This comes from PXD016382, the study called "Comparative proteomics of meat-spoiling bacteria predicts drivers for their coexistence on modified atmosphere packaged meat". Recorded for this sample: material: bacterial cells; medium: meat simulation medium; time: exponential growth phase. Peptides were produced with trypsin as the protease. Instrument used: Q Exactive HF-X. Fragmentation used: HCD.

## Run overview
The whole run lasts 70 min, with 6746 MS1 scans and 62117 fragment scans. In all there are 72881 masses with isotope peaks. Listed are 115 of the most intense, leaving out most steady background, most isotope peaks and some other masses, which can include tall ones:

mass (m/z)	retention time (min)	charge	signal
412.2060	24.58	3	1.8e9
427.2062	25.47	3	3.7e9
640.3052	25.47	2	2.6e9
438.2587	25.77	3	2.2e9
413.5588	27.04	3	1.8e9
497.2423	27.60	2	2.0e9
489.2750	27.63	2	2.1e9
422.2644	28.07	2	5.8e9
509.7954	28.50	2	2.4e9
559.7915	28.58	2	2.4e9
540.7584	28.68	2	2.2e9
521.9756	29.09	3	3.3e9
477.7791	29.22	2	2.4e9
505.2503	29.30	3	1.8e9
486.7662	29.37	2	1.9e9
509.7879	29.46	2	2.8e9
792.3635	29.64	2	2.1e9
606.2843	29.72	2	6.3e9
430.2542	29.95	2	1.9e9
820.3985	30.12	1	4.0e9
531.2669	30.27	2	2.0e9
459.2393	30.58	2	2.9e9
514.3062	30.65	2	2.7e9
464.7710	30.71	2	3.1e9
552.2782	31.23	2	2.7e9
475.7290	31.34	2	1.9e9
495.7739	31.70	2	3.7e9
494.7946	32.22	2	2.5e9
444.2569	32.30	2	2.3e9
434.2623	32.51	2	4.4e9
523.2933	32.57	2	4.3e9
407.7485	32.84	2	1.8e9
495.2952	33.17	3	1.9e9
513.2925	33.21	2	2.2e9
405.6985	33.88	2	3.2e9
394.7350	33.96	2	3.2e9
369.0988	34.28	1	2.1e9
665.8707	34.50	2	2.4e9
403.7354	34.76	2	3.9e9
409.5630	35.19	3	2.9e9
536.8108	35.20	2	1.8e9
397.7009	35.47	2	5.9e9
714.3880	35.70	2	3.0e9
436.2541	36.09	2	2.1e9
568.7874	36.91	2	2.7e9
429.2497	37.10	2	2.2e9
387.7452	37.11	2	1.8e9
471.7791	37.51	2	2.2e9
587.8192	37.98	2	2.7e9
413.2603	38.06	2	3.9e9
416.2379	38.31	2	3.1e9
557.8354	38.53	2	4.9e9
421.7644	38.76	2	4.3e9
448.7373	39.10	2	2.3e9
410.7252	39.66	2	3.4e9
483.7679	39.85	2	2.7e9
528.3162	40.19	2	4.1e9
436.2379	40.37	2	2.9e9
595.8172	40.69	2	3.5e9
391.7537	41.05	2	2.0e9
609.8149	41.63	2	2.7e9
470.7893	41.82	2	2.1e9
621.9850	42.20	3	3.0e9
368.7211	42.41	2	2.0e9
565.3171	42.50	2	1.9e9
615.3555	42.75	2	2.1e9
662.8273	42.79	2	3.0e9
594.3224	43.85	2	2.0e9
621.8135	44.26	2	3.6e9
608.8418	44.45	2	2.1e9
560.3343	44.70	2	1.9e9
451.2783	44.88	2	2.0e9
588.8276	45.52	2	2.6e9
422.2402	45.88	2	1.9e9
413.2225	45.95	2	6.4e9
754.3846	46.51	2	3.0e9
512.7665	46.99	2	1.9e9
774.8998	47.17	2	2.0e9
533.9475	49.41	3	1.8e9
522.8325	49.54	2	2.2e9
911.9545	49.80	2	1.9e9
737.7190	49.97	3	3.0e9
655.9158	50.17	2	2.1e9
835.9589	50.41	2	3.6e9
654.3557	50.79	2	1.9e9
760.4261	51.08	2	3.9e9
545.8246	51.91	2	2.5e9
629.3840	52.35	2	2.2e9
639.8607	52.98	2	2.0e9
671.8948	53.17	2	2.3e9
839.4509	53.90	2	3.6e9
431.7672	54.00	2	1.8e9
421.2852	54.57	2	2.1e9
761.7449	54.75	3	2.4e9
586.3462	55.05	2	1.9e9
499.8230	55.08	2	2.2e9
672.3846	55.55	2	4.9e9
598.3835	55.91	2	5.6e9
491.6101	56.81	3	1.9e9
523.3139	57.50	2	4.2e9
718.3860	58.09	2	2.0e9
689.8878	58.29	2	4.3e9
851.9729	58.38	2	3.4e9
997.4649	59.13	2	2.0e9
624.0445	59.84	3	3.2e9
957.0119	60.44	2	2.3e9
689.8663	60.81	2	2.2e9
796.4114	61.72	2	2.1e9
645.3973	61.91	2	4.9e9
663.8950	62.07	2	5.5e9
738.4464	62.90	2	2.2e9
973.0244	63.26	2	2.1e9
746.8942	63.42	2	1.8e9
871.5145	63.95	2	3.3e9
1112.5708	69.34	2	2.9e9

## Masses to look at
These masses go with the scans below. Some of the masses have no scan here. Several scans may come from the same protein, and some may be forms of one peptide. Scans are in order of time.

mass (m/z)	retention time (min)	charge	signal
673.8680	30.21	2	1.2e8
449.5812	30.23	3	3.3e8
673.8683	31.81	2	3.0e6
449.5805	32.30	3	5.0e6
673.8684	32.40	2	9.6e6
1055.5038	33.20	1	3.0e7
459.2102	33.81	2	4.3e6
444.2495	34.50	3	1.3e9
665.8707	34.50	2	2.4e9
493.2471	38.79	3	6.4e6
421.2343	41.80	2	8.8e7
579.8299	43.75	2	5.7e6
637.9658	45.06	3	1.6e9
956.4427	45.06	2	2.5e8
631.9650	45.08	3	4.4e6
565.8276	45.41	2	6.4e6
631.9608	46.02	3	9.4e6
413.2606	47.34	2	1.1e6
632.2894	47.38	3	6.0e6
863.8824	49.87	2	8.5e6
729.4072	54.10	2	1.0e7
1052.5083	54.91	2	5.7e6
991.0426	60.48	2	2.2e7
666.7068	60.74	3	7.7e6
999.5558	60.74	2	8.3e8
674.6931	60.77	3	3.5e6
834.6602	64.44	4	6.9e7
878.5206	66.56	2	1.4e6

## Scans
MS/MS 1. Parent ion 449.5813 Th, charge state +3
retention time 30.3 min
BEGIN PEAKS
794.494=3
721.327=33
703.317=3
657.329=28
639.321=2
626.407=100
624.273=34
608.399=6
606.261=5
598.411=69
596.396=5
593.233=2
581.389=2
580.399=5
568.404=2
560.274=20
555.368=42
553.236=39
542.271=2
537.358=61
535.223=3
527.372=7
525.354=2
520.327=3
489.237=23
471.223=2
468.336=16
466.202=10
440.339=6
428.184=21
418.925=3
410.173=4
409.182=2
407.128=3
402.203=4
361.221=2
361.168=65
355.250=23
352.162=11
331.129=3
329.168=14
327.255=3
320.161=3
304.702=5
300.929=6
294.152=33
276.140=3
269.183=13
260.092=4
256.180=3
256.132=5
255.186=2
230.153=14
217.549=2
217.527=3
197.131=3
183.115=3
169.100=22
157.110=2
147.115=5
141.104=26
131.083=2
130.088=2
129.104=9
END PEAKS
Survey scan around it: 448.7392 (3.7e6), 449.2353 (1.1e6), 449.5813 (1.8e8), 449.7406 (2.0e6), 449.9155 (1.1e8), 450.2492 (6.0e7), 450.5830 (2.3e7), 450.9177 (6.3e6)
Sequence: RVVISAPASGDM[Oxidation]K
Confidence: very high
Fragment assignments:
mz,ion
129.104,y1-H2O
130.088,y1-NH3
141.104,AP-CO internal
147.115,y1
169.100,AP internal
230.153,y2-CH4SO
256.132,SAP internal
256.180,b2
260.092,SGD internal
269.183,b5-H2O^2+
276.140,y2-H2O
294.152,y2
304.702,b6-H2O^2+
327.255,a3
329.168,y7-CH4SO^2+
331.129,ASGD internal
352.162,y7-H2O^2+
355.250,b3
361.168,y7^2+
402.203,y4-CH4SO
407.128,SGDM[Oxidation] internal
409.182,y3
428.184,PASGD internal
440.339,a4
466.202,y4
468.336,b4
489.237,y5-CH4SO
527.372,a5
535.223,y5-H2O
537.358,b5-H2O
553.236,y5
555.368,b5
560.274,y6-CH4SO
598.411,a6
606.261,y6-H2O
608.399,b6-H2O
624.273,y6
626.407,b6
657.329,y7-CH4SO
703.317,y7-H2O
721.327,y7
794.494,b8

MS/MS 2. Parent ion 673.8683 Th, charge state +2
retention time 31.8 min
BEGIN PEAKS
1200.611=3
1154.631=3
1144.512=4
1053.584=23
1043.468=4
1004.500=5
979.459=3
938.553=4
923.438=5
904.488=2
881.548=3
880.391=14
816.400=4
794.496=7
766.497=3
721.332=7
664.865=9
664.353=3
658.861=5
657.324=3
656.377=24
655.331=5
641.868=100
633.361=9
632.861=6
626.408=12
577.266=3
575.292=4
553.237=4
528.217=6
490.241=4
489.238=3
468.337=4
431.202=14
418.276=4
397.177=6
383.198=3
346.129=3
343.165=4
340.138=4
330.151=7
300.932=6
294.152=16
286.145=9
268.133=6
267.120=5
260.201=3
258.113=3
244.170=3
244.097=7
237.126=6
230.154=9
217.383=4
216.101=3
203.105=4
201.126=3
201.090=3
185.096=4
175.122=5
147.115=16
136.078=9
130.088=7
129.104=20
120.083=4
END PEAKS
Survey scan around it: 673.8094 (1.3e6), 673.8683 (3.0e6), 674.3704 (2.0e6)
Same neutral mass as scan 1, in a different charge state. Recurring here: scan 1's b4, b6, b8, y1, y2, y5 and y7.
Sequence: RVVISAPASGDM[Oxidation]K
Confidence: very high
Fragment assignments:
mz,ion
129.104,y1-H2O
130.088,y1-NH3
147.115,y1
216.101,ASG internal
230.154,y2-CH4SO
294.152,y2
431.202,y9-H2O^2+
468.337,b4
489.238,y5-CH4SO
553.237,y5
626.408,b6
641.868,precursor-CH4SO^2+
664.865,precursor-H2O^2+
721.332,y7
794.496,b8
938.553,b10
1053.584,b11
1200.611,b12

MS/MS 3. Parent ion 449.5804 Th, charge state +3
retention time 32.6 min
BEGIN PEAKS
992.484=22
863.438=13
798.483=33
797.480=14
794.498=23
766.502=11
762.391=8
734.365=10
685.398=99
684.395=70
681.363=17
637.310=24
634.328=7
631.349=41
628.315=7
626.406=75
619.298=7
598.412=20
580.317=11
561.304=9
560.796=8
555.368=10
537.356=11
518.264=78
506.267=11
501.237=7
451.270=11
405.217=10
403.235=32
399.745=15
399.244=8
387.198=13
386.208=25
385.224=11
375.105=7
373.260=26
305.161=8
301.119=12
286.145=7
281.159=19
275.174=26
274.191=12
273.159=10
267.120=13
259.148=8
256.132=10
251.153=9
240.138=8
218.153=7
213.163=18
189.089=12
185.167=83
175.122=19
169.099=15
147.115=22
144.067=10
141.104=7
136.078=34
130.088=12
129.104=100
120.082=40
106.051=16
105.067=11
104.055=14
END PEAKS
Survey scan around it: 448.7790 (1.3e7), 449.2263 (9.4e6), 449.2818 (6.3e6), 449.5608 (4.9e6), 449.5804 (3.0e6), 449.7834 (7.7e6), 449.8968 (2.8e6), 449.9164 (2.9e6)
Same neutral mass as scan 2, in a different charge state. The peaks in common include that scan's b6, b8 and y1.
Sequence: RVVISAPASGDM[Oxidation]K
Confidence: high
Fragment assignments:
mz,ion
104.055,imm(M)
120.082,b2-NH3^2+
129.104,y1-H2O
130.088,y1-NH3
147.115,y1
537.356,b5-H2O
555.368,b5
598.412,a6
626.406,b6
766.502,a8
794.498,b8
992.484,y10

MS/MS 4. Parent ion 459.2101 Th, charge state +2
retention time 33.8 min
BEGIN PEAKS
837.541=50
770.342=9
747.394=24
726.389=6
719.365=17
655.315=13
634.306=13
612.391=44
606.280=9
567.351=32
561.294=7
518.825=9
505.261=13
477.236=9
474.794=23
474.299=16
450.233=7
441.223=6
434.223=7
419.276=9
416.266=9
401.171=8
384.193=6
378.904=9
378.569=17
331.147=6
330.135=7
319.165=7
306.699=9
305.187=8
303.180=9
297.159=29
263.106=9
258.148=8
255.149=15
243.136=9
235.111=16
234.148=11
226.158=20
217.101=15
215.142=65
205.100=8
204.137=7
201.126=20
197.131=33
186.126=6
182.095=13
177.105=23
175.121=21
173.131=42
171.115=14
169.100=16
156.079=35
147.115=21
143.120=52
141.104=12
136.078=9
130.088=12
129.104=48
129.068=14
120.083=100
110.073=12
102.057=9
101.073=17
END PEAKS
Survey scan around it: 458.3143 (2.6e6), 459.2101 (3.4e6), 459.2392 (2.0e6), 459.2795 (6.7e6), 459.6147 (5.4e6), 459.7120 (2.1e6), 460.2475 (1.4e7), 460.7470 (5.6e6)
Sequence: FDGDVEVH
Confidence: moderate
Fragment assignments:
mz,ion
102.057,imm(E)
110.073,imm(H)
120.083,imm(F)
156.079,y1
235.111,a2
255.149,y2
263.106,b2
384.193,y3
655.315,y6
770.342,y7

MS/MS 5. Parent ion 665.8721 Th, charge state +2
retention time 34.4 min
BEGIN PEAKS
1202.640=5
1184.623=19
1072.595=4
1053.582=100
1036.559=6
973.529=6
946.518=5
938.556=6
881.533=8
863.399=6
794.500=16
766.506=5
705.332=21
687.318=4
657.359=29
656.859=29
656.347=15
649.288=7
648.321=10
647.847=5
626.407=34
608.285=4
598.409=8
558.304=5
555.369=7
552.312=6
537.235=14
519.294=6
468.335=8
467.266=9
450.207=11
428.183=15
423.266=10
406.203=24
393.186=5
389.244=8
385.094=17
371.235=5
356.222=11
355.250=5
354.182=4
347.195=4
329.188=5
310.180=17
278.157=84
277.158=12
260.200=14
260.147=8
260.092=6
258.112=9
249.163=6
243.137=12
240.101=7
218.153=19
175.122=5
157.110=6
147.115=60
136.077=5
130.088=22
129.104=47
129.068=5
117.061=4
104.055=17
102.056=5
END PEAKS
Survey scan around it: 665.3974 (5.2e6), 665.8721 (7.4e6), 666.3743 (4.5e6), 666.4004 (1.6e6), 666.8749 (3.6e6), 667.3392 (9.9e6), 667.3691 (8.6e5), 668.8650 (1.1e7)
Compared with scan 3, this peptide measures about 15.99 Da lighter. The peaks in common include that scan's b5, b6, b8 and y1.
Sequence: RVVISAPASGDMK
Confidence: very high
Fragment assignments:
mz,ion
104.055,imm(M)
129.104,y1-H2O
130.088,y1-NH3
147.115,y1
260.092,SGD internal
260.147,y2-H2O
278.157,y2
355.250,b3
371.235,VISA internal
389.244,b8-NH3^2+
393.186,y3
428.183,PASGD internal
450.207,y4
468.335,b4
537.235,y5
555.369,b5
598.409,a6
608.285,y6
626.407,b6
656.859,precursor-H2O^2+
657.359,precursor-NH3^2+
687.318,y7-H2O
705.332,y7
766.506,a8
794.500,b8
863.399,y9
881.533,b9
938.556,b10
1036.559,b11-NH3
1053.582,b11
1184.623,b12

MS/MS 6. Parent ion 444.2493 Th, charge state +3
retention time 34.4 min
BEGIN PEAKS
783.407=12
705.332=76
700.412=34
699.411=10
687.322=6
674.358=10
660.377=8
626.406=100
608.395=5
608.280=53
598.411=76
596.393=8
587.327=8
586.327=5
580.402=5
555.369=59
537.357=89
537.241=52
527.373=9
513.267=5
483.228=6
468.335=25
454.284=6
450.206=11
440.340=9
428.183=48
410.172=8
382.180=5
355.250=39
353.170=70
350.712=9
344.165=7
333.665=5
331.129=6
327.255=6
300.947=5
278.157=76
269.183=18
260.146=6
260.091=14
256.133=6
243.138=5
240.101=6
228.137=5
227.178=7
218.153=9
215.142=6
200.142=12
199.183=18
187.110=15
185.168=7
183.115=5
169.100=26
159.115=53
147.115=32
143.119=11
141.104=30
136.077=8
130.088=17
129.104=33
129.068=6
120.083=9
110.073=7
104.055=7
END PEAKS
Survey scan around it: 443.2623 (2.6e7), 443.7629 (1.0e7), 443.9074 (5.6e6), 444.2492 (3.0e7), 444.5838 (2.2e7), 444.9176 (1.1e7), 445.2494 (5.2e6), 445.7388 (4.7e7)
Same neutral mass as scan 5, at another charge and at about the same time. The peaks in common include that scan's b5, b6, y1, y2, y4, y5, y6 and y7.
Sequence: RVVISAPASGDMK
Confidence: very high
Fragment assignments:
mz,ion
104.055,imm(M)
120.083,b2-NH3^2+
129.104,y1-H2O
130.088,y1-NH3
141.104,AP-CO internal
147.115,y1
169.100,AP internal
256.133,SAP internal
260.091,SGD internal
260.146,y2-H2O
269.183,b5-H2O^2+
278.157,y2
327.255,a3
331.129,ASGD internal
344.165,y7-H2O^2+
353.170,y7^2+
355.250,b3
428.183,PASGD internal
440.340,a4
450.206,y4
468.335,b4
527.373,a5
537.241,y5
537.357,b5-H2O
555.369,b5
598.411,a6
608.280,y6
608.395,b6-H2O
626.406,b6
687.322,y7-H2O
705.332,y7

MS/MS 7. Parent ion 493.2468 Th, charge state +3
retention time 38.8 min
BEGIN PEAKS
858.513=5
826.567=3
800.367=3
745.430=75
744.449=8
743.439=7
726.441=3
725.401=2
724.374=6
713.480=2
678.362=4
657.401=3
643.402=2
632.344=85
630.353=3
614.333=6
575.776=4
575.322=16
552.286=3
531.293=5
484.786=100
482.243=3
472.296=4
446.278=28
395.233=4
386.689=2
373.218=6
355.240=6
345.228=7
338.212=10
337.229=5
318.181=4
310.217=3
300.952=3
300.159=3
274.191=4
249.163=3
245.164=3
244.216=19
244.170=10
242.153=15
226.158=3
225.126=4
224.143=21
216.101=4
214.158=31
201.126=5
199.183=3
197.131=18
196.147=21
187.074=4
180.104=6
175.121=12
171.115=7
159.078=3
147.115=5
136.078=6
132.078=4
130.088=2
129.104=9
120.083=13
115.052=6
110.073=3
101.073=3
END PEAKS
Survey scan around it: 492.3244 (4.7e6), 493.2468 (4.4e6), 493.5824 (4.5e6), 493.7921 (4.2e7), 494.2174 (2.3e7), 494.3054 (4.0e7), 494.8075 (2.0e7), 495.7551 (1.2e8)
Sequence: VEVHDGYFNVNGK
Confidence: moderate
Fragment assignments:
mz,ion
110.073,imm(H)
120.083,imm(F)
129.104,y1-H2O
130.088,y1-NH3
136.078,imm(Y)
147.115,y1
201.126,a2
318.181,y3
531.293,y5
575.776,y10^2+
678.362,y6
800.367,b7

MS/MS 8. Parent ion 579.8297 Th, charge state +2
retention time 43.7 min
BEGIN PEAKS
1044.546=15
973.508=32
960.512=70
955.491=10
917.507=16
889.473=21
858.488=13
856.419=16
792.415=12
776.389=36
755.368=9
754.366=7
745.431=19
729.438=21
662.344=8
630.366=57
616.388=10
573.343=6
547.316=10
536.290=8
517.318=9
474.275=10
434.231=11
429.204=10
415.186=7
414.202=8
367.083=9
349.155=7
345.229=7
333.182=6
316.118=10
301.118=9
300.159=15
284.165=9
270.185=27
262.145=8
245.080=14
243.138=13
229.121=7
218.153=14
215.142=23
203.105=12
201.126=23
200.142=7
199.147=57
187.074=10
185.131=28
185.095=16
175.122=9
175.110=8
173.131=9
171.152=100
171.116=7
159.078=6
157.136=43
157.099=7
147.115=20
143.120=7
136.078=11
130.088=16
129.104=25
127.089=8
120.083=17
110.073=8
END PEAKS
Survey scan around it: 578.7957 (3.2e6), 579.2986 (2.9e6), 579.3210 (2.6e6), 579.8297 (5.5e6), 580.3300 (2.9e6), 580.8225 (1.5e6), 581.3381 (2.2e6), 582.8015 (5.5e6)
Sequence: VVAINDLTDAK
Confidence: very high
Fragment assignments:
mz,ion
129.104,y1-H2O
130.088,y1-NH3
147.115,y1
171.152,a2
199.147,b2
200.142,y2-H2O
201.126,y2-NH3
218.153,y2
270.185,b3
333.182,y3
414.202,AIND internal
434.231,y4
547.316,y5
662.344,y6
776.389,y7
889.473,y8
960.512,y9

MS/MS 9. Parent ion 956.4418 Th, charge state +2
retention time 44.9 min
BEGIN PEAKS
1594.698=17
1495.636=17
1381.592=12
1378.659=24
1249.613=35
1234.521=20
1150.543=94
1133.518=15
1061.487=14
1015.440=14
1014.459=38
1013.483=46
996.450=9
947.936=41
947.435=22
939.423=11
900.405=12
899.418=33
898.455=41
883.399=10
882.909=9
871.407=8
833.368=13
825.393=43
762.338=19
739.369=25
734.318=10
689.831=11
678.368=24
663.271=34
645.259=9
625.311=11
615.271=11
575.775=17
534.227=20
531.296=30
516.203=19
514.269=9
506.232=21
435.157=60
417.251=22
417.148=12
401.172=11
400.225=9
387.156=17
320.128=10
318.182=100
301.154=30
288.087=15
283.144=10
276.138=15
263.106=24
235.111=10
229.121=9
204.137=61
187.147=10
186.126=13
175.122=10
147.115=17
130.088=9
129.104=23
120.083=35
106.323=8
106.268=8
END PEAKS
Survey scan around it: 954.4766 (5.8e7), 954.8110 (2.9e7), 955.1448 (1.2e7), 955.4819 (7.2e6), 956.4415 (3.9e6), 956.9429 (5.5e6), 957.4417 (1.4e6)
Sequence: FDGDVEVHDGYFNVNGK
Confidence: very high
Fragment assignments:
mz,ion
120.083,imm(F)
129.104,y1-H2O
130.088,y1-NH3
147.115,y1
186.126,y2-H2O
204.137,y2
229.121,VE internal
235.111,a2
263.106,b2
288.087,DGD internal
301.154,y3-NH3
318.182,y3
320.128,b3
387.156,DGDV internal
400.225,y4-NH3
401.172,GDVE internal
417.148,b4-H2O
417.251,y4
435.157,b4
506.232,a5
514.269,y5-NH3
531.296,y5
534.227,b5
575.775,y10^2+
625.311,y11^2+
645.259,b6-H2O
663.271,b6
678.368,y6
689.831,y12^2+
739.369,y13^2+
762.338,b7
825.393,y15^2+
882.909,y16^2+
898.455,y8
947.435,precursor-H2O^2+
947.936,precursor-NH3^2+
996.450,y9-NH3
1013.483,y9
1133.518,y10-NH3
1150.543,y10
1234.521,b11
1249.613,y11
1378.659,y12
1381.592,b12
1495.636,b13
1594.698,b14

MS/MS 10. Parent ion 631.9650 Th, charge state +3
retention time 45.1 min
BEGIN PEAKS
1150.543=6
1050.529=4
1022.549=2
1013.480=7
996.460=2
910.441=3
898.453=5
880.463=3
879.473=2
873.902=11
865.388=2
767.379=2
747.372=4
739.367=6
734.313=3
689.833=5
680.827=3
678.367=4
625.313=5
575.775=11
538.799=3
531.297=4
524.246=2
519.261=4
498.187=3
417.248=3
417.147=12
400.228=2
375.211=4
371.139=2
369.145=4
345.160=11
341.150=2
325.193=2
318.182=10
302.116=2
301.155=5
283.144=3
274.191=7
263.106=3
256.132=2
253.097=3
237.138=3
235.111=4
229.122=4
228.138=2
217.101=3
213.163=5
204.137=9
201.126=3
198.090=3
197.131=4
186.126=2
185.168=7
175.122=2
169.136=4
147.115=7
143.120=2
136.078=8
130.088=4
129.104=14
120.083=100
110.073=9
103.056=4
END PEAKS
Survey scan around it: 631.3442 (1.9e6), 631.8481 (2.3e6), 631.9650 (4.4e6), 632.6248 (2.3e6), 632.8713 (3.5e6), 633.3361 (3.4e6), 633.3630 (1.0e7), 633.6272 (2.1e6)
Relative to scan 9, this peptide measures about 18.00 Da lighter. The peaks in common include scan 9's y6, y8, y9, y10, y10^2+, y11^2+, y12^2+ and y13^2+. Moved by the same mass, divided by the ion's charge: scan 9's y16^2+ to 873.902.
Sequence: FDGD[Dehydrated]VEVHDGYFNVNGK
Confidence: moderate
Could also be: FD[Dehydrated]GDVEVHDGYFNVNGK [very low]
Positional isomers that this scan does not fully resolve.
Fragment assignments, taking the likeliest candidate:
mz,ion
110.073,imm(H)
120.083,imm(F)
129.104,y1-H2O
130.088,y1-NH3
136.078,imm(Y)
147.115,y1
186.126,y2-H2O
201.126,VE-CO internal
204.137,y2
229.122,VE internal
235.111,a2
237.138,VH internal
253.097,HD internal
263.106,b2
301.155,y3-NH3
302.116,b3-H2O
318.182,y3
369.145,DGD[Dehydrated]V internal
400.228,y4-NH3
417.147,b4
417.248,y4
531.297,y5
575.775,y10^2+
625.313,y11^2+
678.367,y6
680.827,y12-H2O^2+
689.833,y12^2+
739.367,y13^2+
865.388,y16-NH3^2+
873.902,y16^2+
898.453,y8
996.460,y9-NH3
1013.480,y9
1150.543,y10

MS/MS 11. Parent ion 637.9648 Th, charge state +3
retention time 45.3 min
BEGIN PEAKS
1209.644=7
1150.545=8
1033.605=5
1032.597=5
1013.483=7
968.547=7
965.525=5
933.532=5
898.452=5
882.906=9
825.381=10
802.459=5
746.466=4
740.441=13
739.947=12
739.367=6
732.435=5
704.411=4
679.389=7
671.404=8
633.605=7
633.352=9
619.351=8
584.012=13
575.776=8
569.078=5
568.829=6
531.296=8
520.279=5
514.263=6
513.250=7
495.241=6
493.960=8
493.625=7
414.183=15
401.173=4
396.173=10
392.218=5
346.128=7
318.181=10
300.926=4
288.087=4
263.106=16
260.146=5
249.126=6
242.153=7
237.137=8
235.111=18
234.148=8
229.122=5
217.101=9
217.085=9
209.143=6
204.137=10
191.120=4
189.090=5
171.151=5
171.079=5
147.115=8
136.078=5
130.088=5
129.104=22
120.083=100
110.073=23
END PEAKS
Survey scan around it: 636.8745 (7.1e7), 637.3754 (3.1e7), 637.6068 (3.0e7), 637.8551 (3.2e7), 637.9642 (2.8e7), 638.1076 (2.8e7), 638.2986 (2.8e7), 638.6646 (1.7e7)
The same neutral mass as scan 9, in a different charge state and at about the same time. Shared peaks include that scan's y3, y5, y8, y9, y10, y10^2+, y13^2+ and y16^2+.
Sequence: FDGDVEVHDGYFNVNGK
Confidence: very high
Fragment assignments:
mz,ion
110.073,imm(H)
120.083,imm(F)
129.104,y1-H2O
130.088,y1-NH3
136.078,imm(Y)
147.115,y1
204.137,y2
209.143,VH-CO internal
229.122,VE internal
235.111,a2
237.137,VH internal
263.106,b2
288.087,DGD internal
318.181,y3
401.173,GDVE internal
514.263,y5-NH3
531.296,y5
575.776,y10^2+
739.367,y13^2+
882.906,y16^2+
898.452,y8
1013.483,y9
1150.545,y10

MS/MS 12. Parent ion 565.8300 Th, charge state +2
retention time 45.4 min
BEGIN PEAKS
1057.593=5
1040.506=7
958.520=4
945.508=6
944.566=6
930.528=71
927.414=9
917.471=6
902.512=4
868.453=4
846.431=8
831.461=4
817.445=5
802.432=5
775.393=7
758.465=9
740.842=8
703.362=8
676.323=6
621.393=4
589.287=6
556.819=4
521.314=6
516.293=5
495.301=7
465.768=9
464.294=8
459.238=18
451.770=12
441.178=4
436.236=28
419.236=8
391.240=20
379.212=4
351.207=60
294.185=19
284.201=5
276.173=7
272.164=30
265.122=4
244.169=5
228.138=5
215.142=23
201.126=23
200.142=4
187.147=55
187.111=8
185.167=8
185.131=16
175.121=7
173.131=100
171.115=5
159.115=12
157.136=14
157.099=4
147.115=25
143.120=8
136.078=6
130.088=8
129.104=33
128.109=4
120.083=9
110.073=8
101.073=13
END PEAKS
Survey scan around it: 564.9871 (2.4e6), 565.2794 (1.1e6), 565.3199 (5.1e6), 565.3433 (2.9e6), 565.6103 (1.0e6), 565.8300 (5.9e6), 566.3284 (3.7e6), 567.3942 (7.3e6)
Sequence: TVKVGIN[Ammonia-loss]GFGR
Confidence: low
Fragment assignments:
mz,ion
120.083,imm(F)
173.131,a2
175.121,y1
201.126,b2
379.212,y3
436.236,y4
465.768,y9^2+
556.819,precursor-H2O^2+
703.362,y7
802.432,y8
930.528,y9

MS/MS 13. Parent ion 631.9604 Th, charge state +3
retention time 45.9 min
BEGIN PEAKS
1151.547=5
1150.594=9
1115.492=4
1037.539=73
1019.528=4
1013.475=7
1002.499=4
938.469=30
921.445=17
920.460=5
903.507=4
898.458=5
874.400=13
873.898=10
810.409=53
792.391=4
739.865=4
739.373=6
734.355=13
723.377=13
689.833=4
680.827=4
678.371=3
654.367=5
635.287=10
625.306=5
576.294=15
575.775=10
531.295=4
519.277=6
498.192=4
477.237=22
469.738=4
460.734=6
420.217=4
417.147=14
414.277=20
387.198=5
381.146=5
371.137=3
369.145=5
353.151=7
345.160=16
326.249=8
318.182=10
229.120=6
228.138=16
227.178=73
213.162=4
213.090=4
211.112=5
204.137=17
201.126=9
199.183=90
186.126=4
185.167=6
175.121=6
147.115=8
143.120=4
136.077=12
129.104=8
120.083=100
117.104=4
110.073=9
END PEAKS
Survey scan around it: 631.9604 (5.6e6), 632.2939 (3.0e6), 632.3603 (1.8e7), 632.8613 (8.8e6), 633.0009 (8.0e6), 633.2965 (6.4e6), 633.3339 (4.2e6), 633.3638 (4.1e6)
Sequence: FD[Dehydrated]GDVEVHDGYFNVNGK
Confidence: very low
Could also be: FDGD[Dehydrated]VEVHDGYFNVNGK [very low]
Positional isomers that this scan does not fully resolve.
Fragment assignments, taking the likeliest candidate:
mz,ion
110.073,imm(H)
120.083,imm(F)
129.104,y1-H2O
136.077,imm(Y)
147.115,y1
186.126,y2-H2O
204.137,y2
318.182,y3
369.145,D[Dehydrated]GDV internal
417.147,b4
531.295,y5
575.775,y10^2+
625.306,y11^2+
678.371,y6
680.827,y12-H2O^2+
689.833,y12^2+
739.373,y13^2+
873.898,y16^2+
874.400,y16^2+ isotope
898.458,y8
1013.475,y9

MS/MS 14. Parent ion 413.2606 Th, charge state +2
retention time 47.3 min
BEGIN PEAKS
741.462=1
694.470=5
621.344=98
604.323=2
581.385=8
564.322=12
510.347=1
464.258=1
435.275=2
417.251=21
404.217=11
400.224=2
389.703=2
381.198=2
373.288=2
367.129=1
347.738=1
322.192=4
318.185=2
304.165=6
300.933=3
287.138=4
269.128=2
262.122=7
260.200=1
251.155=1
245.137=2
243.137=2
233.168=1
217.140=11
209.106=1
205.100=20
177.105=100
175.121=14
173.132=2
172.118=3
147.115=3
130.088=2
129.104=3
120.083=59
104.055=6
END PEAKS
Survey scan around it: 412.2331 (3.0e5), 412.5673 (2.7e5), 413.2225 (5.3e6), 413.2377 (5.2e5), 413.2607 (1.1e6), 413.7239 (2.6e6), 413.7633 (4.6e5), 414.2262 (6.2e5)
Sequence: MLAHLLK
Confidence: high
Fragment assignments:
mz,ion
104.055,imm(M)
129.104,y1-H2O
130.088,y1-NH3
147.115,y1
217.140,a2
245.137,b2
260.200,y2
347.738,y6^2+
373.288,y3
510.347,y4
581.385,y5
694.470,y6
Apparently also in the isolation window: GFGFIER, 2+, precursor 413.22. Ions: y1 175.121, b2 205.100, b3 262.122, y2 304.165, y3 417.251, y4 564.322, y5 621.344

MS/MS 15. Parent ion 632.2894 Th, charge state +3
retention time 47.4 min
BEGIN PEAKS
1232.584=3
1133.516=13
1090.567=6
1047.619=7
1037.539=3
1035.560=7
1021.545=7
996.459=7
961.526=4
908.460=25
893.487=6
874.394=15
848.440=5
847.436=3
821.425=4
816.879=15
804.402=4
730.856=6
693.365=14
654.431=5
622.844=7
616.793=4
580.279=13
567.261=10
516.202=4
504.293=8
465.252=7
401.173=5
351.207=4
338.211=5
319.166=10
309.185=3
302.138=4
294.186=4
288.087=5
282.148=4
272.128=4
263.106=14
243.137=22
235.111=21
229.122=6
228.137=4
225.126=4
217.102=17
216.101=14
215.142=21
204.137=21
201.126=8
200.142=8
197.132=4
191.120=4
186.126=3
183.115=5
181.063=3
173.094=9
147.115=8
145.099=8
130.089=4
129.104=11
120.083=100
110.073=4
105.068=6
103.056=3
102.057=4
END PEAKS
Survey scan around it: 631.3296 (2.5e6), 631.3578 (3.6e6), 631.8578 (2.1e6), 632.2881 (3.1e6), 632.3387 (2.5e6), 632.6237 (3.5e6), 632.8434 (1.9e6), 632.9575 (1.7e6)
Sequence: FDGDVEVHDGYFN[Ammonia-loss]VNGK
Confidence: very low
Could also be: FDGDVEVHDGYFNVN[Ammonia-loss]GK [very low]
Positional isomers that this scan does not fully resolve.
Fragment assignments, taking the likeliest candidate:
mz,ion
102.057,imm(E)
110.073,imm(H)
120.083,imm(F)
129.104,y1-H2O
130.089,y1-NH3
147.115,y1
186.126,y2-H2O
201.126,VE-CO internal
204.137,y2
229.122,VE internal
235.111,a2
263.106,b2
272.128,GDV internal
288.087,DGD internal
401.173,GDVE internal
465.252,VEVH internal
567.261,y10^2+
616.793,y11^2+
730.856,y13^2+
816.879,y15^2+
874.394,y16^2+
996.459,y9
1133.516,y10
1232.584,y11

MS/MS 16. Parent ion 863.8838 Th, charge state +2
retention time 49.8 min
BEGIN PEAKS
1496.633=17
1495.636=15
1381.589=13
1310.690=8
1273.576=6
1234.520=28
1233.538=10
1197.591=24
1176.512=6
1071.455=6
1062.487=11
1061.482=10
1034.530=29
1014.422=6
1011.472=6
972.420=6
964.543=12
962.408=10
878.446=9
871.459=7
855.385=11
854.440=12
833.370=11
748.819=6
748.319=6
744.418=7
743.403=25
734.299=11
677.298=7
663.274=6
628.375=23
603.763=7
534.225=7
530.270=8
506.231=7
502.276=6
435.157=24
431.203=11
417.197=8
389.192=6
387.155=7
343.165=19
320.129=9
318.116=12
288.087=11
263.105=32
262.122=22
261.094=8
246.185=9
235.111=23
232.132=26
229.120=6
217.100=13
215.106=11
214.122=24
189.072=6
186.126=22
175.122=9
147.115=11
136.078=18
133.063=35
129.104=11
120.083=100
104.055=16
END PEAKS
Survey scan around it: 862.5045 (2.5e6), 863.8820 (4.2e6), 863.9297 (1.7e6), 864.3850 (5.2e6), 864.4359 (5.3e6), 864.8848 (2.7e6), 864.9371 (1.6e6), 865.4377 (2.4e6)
Relative to scan 9, the neutral mass is about 185.12 Da lighter. Recurring here: scan 9's b2, b3, b4, b5, b6, b11, b12 and b13. Moved by the same mass: scan 9's y3 to 133.063 (y1 here), y4 to 232.132 (y2 here).
Sequence: FDGDVEVHDGYFNVN
Confidence: very high
Fragment assignments:
mz,ion
120.083,imm(F)
133.063,y1
136.078,imm(Y)
214.122,y2-H2O
215.106,y2-NH3
229.120,VE internal
232.132,y2
235.111,a2
262.122,FN internal
263.105,b2
288.087,DGD internal
320.129,b3
387.155,DGDV internal
435.157,b4
506.231,a5
534.225,b5
663.274,b6
748.319,b13^2+
748.819,b13^2+ isotope
1014.422,b9
1071.455,b10
1176.512,y10-NH3
1234.520,b11
1381.589,b12
1495.636,b13
1496.633,b13 isotope

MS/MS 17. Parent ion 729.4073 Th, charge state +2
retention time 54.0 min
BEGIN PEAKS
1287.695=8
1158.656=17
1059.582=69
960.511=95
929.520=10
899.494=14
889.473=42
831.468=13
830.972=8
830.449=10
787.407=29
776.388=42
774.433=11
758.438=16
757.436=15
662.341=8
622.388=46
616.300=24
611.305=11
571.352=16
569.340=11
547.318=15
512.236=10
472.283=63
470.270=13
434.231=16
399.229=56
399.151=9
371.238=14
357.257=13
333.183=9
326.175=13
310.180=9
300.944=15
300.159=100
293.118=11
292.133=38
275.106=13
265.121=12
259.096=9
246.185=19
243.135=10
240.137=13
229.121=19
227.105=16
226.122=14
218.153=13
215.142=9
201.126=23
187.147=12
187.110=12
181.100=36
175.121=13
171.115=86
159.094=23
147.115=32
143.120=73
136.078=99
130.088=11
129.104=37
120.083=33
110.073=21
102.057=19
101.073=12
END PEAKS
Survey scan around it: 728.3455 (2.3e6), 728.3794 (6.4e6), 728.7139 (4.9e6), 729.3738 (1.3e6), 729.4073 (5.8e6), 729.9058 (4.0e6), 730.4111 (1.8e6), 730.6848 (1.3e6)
Relative to scan 8, this peptide measures about 299.16 Da heavier. Recurring here: that scan's y2, y3, y4, y5, y6, y7, y8 and y9. Shifted by that mass: scan 8's b3 to 569.340 (b6 here).
Sequence: GIEVVAINDLTDAK
Confidence: very high
Fragment assignments:
mz,ion
102.057,imm(E)
129.104,y1-H2O
130.088,y1-NH3
143.120,a2
147.115,y1
171.115,b2
187.147,LT-CO internal
201.126,y2-NH3
215.142,LT internal
218.153,y2
229.121,EV internal
243.135,IE internal
300.159,b3
333.183,y3
399.229,b4
434.231,y4
547.318,y5
569.340,b6
662.341,y6
776.388,y7
889.473,y8
960.511,y9
1059.582,y10
1158.656,y11
1287.695,y12

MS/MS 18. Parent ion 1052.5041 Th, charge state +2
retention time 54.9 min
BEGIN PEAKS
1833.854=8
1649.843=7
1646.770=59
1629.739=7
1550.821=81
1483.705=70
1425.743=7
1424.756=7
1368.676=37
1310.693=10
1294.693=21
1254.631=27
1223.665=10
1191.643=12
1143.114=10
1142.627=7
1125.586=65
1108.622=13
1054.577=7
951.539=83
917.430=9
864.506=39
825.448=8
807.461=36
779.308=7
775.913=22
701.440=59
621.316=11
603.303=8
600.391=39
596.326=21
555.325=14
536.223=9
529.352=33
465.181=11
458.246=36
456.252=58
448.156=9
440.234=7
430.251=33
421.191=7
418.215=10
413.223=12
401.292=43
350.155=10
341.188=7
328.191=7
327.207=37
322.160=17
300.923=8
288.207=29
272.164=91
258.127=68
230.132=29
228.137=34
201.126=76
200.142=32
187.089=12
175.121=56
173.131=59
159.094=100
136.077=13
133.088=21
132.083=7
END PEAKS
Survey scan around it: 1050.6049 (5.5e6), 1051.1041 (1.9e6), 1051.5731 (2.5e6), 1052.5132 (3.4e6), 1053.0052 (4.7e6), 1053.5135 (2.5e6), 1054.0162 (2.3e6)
Sequence: TVAWYDNEM[Carbamidomethyl]SYTAQLVR
Confidence: moderate
Fragment assignments:
mz,ion
136.077,imm(Y)
159.094,imm(W)
173.131,a2
175.121,y1
201.126,b2
272.164,b3
421.191,AWY internal
430.251,a4
440.234,b4-H2O
458.246,b4
465.181,WYD internal
536.223,AWYD internal
603.303,b5-H2O
621.316,b5
1125.586,y9
1254.631,y10
1368.676,y11
1483.705,y12
1629.739,y13-NH3
1646.770,y13

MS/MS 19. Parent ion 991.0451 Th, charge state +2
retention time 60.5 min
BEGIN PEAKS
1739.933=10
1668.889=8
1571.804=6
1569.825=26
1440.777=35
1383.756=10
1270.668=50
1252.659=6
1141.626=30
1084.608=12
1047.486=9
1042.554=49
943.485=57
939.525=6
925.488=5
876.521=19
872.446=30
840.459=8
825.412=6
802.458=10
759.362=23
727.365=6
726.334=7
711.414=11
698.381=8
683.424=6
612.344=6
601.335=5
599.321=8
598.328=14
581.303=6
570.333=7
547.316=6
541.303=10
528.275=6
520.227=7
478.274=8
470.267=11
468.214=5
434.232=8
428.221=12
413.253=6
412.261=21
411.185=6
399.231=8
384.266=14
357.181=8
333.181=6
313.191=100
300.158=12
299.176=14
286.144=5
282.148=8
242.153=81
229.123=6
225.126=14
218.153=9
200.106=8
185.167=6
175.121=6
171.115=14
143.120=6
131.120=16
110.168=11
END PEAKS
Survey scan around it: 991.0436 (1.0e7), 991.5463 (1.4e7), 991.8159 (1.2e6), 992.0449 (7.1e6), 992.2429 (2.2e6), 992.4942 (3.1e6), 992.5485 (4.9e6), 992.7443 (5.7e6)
Against scan 17, the neutral mass is about 523.28 Da heavier. The peaks in common include scan 17's y2, y3, y4 and y5.
Sequence: IQAVEGIEVVAIN[Ammonia-loss]DLTDAK
Confidence: moderate
Fragment assignments:
mz,ion
143.120,AV-CO internal
171.115,AV internal
200.106,QA internal
218.153,y2
225.126,b2-NH3
229.123,VE internal
242.153,b2
282.148,AIN[Ammonia-loss] internal
286.144,VEG internal
299.176,QAV internal
300.158,AVE internal
313.191,b3
333.181,y3
357.181,AVEG internal
384.266,a4
399.231,VEGI internal
412.261,b4
428.221,QAVE internal
434.232,y4
541.303,b5
547.316,y5
570.333,a6
581.303,b6-NH3
598.328,b6
711.414,b7
759.362,y7
840.459,b8
872.446,y8
925.488,y18-H2O^2+
939.525,b9
943.485,y9
1042.554,y10
1141.626,y11
1252.659,y12-H2O
1270.668,y12
1383.756,y13
1440.777,y14
1569.825,y15
1668.889,y16
1739.933,y17

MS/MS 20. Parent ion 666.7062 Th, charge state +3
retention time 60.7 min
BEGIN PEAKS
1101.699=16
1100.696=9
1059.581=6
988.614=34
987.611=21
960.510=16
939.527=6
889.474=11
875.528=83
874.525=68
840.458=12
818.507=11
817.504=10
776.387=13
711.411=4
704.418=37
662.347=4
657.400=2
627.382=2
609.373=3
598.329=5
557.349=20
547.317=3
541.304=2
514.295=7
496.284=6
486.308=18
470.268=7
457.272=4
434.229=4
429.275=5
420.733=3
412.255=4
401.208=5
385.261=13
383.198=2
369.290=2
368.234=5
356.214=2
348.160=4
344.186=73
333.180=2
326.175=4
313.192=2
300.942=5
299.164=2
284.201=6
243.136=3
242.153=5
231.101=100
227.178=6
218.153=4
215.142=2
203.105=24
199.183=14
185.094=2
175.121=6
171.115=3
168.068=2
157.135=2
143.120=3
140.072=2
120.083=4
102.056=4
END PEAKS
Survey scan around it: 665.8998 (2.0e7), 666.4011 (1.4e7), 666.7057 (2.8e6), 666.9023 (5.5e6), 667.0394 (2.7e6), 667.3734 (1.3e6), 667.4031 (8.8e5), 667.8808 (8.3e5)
Relative to scan 17, the neutral mass is about 540.30 Da heavier. The peaks in common include scan 17's y3, y4, y5, y6, y7, y8, y9 and y10. Moved by the same mass: that scan's b2 to 711.411 (b7 here), b3 to 840.458 (b8 here), b4 to 939.527 (b9 here).
Sequence: IQAVEGIEVVAINDLTDAK
Confidence: high
Fragment assignments:
mz,ion
102.056,imm(E)
218.153,y2
242.153,b2
313.192,b3
333.180,y3
412.255,b4
434.229,y4
541.304,b5
547.317,y5
598.329,b6
662.347,y6
711.411,b7
776.387,y7
840.458,b8
889.474,y8
939.527,b9
960.510,y9
1059.581,y10

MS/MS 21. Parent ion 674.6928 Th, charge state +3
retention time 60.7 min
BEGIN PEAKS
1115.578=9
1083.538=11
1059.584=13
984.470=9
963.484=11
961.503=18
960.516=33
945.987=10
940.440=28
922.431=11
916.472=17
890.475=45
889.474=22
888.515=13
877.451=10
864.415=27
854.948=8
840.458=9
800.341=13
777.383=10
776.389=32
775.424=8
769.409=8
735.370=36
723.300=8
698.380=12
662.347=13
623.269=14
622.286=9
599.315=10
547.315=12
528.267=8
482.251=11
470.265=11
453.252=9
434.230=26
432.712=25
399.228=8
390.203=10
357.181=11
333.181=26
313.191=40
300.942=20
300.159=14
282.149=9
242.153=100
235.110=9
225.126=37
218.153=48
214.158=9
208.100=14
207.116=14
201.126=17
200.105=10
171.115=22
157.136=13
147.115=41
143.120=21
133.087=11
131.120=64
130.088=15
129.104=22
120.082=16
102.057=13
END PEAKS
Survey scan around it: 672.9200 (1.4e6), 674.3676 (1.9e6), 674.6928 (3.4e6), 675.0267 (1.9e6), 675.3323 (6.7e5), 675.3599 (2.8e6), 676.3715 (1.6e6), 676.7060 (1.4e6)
Sequence: no peptide assigned

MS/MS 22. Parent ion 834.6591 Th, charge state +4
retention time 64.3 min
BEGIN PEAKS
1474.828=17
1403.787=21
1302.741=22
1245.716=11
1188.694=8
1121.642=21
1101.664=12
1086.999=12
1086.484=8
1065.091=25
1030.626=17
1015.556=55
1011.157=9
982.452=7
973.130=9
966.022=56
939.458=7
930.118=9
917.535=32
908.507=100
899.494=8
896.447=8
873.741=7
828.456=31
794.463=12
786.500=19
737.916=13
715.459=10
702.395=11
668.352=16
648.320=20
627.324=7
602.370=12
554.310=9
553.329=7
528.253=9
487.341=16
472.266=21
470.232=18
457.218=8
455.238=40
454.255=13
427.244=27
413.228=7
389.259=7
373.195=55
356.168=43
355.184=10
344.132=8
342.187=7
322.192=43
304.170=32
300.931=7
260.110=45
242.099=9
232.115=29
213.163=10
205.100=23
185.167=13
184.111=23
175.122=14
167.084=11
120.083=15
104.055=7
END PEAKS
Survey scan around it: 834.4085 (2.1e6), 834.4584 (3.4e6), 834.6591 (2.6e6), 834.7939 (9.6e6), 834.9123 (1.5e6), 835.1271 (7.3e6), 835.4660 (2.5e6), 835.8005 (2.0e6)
Sequence: FGVVEGLM[Oxidation]TTIHAYTGDQMTLDGPHPGGDFR
Confidence: moderate
Could also be: FGVVEGLMTTIHAYTGDQM[Oxidation]TLDGPHPGGDFR [very low]
Positional isomers that this scan does not fully resolve.
Fragment assignments, taking the likeliest candidate:
mz,ion
104.055,imm(M)
120.083,imm(F)
175.122,y1
205.100,b2
304.170,b3
322.192,y2
470.232,y9^2+
648.320,y6
702.395,b7
939.458,y9
982.452,y18^2+
Apparently also in the isolation window: QMLVVDPMLATGGSAIMAIDALKR, 3+, precursor 834.46. Ions: b2 260.110, b3 373.195, b4 472.266, y4 487.341, y5 602.370, y6 715.459, y8 917.535, y9 1030.626, y10 1101.664, y11 1188.694, y12 1245.716, y13 1302.741, y14 1403.787, y15 1474.828

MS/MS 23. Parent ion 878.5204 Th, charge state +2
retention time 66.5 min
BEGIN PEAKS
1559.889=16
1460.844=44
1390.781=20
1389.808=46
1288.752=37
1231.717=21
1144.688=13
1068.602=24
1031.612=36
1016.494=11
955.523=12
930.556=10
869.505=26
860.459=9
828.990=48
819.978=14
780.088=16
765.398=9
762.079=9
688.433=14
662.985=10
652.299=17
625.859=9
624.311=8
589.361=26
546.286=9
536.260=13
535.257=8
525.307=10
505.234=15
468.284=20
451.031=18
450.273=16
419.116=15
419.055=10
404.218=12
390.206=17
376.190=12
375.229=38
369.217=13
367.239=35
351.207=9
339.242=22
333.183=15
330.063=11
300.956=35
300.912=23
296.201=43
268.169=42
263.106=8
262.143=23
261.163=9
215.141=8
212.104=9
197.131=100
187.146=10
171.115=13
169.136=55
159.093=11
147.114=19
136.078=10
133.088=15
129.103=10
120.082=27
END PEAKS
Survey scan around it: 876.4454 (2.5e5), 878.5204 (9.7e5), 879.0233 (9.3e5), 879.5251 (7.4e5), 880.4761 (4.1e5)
Sequence: VPVATGSLTELVTILDK
Confidence: very high
Fragment assignments:
mz,ion
129.103,y1-H2O
147.114,y1
169.136,a2
171.115,VA internal
187.146,LT-CO internal
197.131,b2
215.141,LT internal
262.143,y2
268.169,PVA internal
296.201,b3
339.242,a4
367.239,b4
369.217,PVAT internal
375.229,y3
450.273,b5-H2O
468.284,b5
525.307,b6
589.361,y5
688.433,y6
819.978,y16-H2O^2+
828.990,y16^2+
869.505,precursor-H2O^2+
930.556,y8
955.523,b10
1031.612,y9
1068.602,b11
1144.688,y10
1231.717,y11
1288.752,y12
1389.808,y13
1460.844,y14
1559.889,y15

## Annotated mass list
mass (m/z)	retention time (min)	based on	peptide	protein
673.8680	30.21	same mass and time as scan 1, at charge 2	RVVISAPASGDM[Oxidation]K	gap
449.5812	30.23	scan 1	RVVISAPASGDM[Oxidation]K	gap
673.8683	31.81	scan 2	RVVISAPASGDM[Oxidation]K	gap
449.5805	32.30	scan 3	RVVISAPASGDM[Oxidation]K	gap
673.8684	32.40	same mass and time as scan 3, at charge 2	RVVISAPASGDM[Oxidation]K	gap
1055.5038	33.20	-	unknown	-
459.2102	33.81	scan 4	FDGDVEVH (uncertain)	gap, if the peptide is right
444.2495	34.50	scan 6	RVVISAPASGDMK	gap
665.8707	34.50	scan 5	RVVISAPASGDMK	gap
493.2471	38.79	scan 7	VEVHDGYFNVNGK (uncertain)	gap, if the peptide is right
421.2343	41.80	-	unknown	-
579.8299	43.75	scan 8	VVAINDLTDAK	gap
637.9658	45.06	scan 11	FDGDVEVHDGYFNVNGK	gap
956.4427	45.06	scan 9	FDGDVEVHDGYFNVNGK	gap
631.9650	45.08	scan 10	FDGD[Dehydrated]VEVHDGYFNVNGK (site uncertain)	gap
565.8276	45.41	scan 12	TVKVGIN[Ammonia-loss]GFGR (uncertain)	gap, if the peptide is right
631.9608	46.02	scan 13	FD[Dehydrated]GDVEVHDGYFNVNGK (only a guess)	gap, if the peptide is right
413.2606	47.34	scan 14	MLAHLLK	gap
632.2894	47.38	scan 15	FDGDVEVHDGYFN[Ammonia-loss]VNGK (only a guess)	gap, if the peptide is right
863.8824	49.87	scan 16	FDGDVEVHDGYFNVN	gap
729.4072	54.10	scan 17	GIEVVAINDLTDAK	gap
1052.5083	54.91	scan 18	TVAWYDNEM[Carbamidomethyl]SYTAQLVR (uncertain)	a variant or close relative of gap, if the peptide is right
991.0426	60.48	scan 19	IQAVEGIEVVAIN[Ammonia-loss]DLTDAK (uncertain)	gap, if the peptide is right
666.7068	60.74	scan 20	IQAVEGIEVVAINDLTDAK	gap
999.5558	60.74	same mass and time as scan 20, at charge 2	IQAVEGIEVVAINDLTDAK	gap
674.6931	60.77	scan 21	unknown	-
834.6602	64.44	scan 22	FGVVEGLM[Oxidation]TTIHAYTGDQMTLDGPHPGGDFR (site uncertain)	a variant or close relative of gap
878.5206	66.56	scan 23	VPVATGSLTELVTILDK	a variant or close relative of gap

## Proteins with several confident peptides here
- Scans 1, 2, 3, 5, 6, 8, 9, 10, 11, 14, 16, 17, 20, 22 and 23: 9 peptides of Glyceraldehyde-3-phosphate dehydrogenase (gap, A0A2R7ZY66) or of its close relatives. Scans 4, 7, 12, 13, 15, 18 and 19 may belong here too.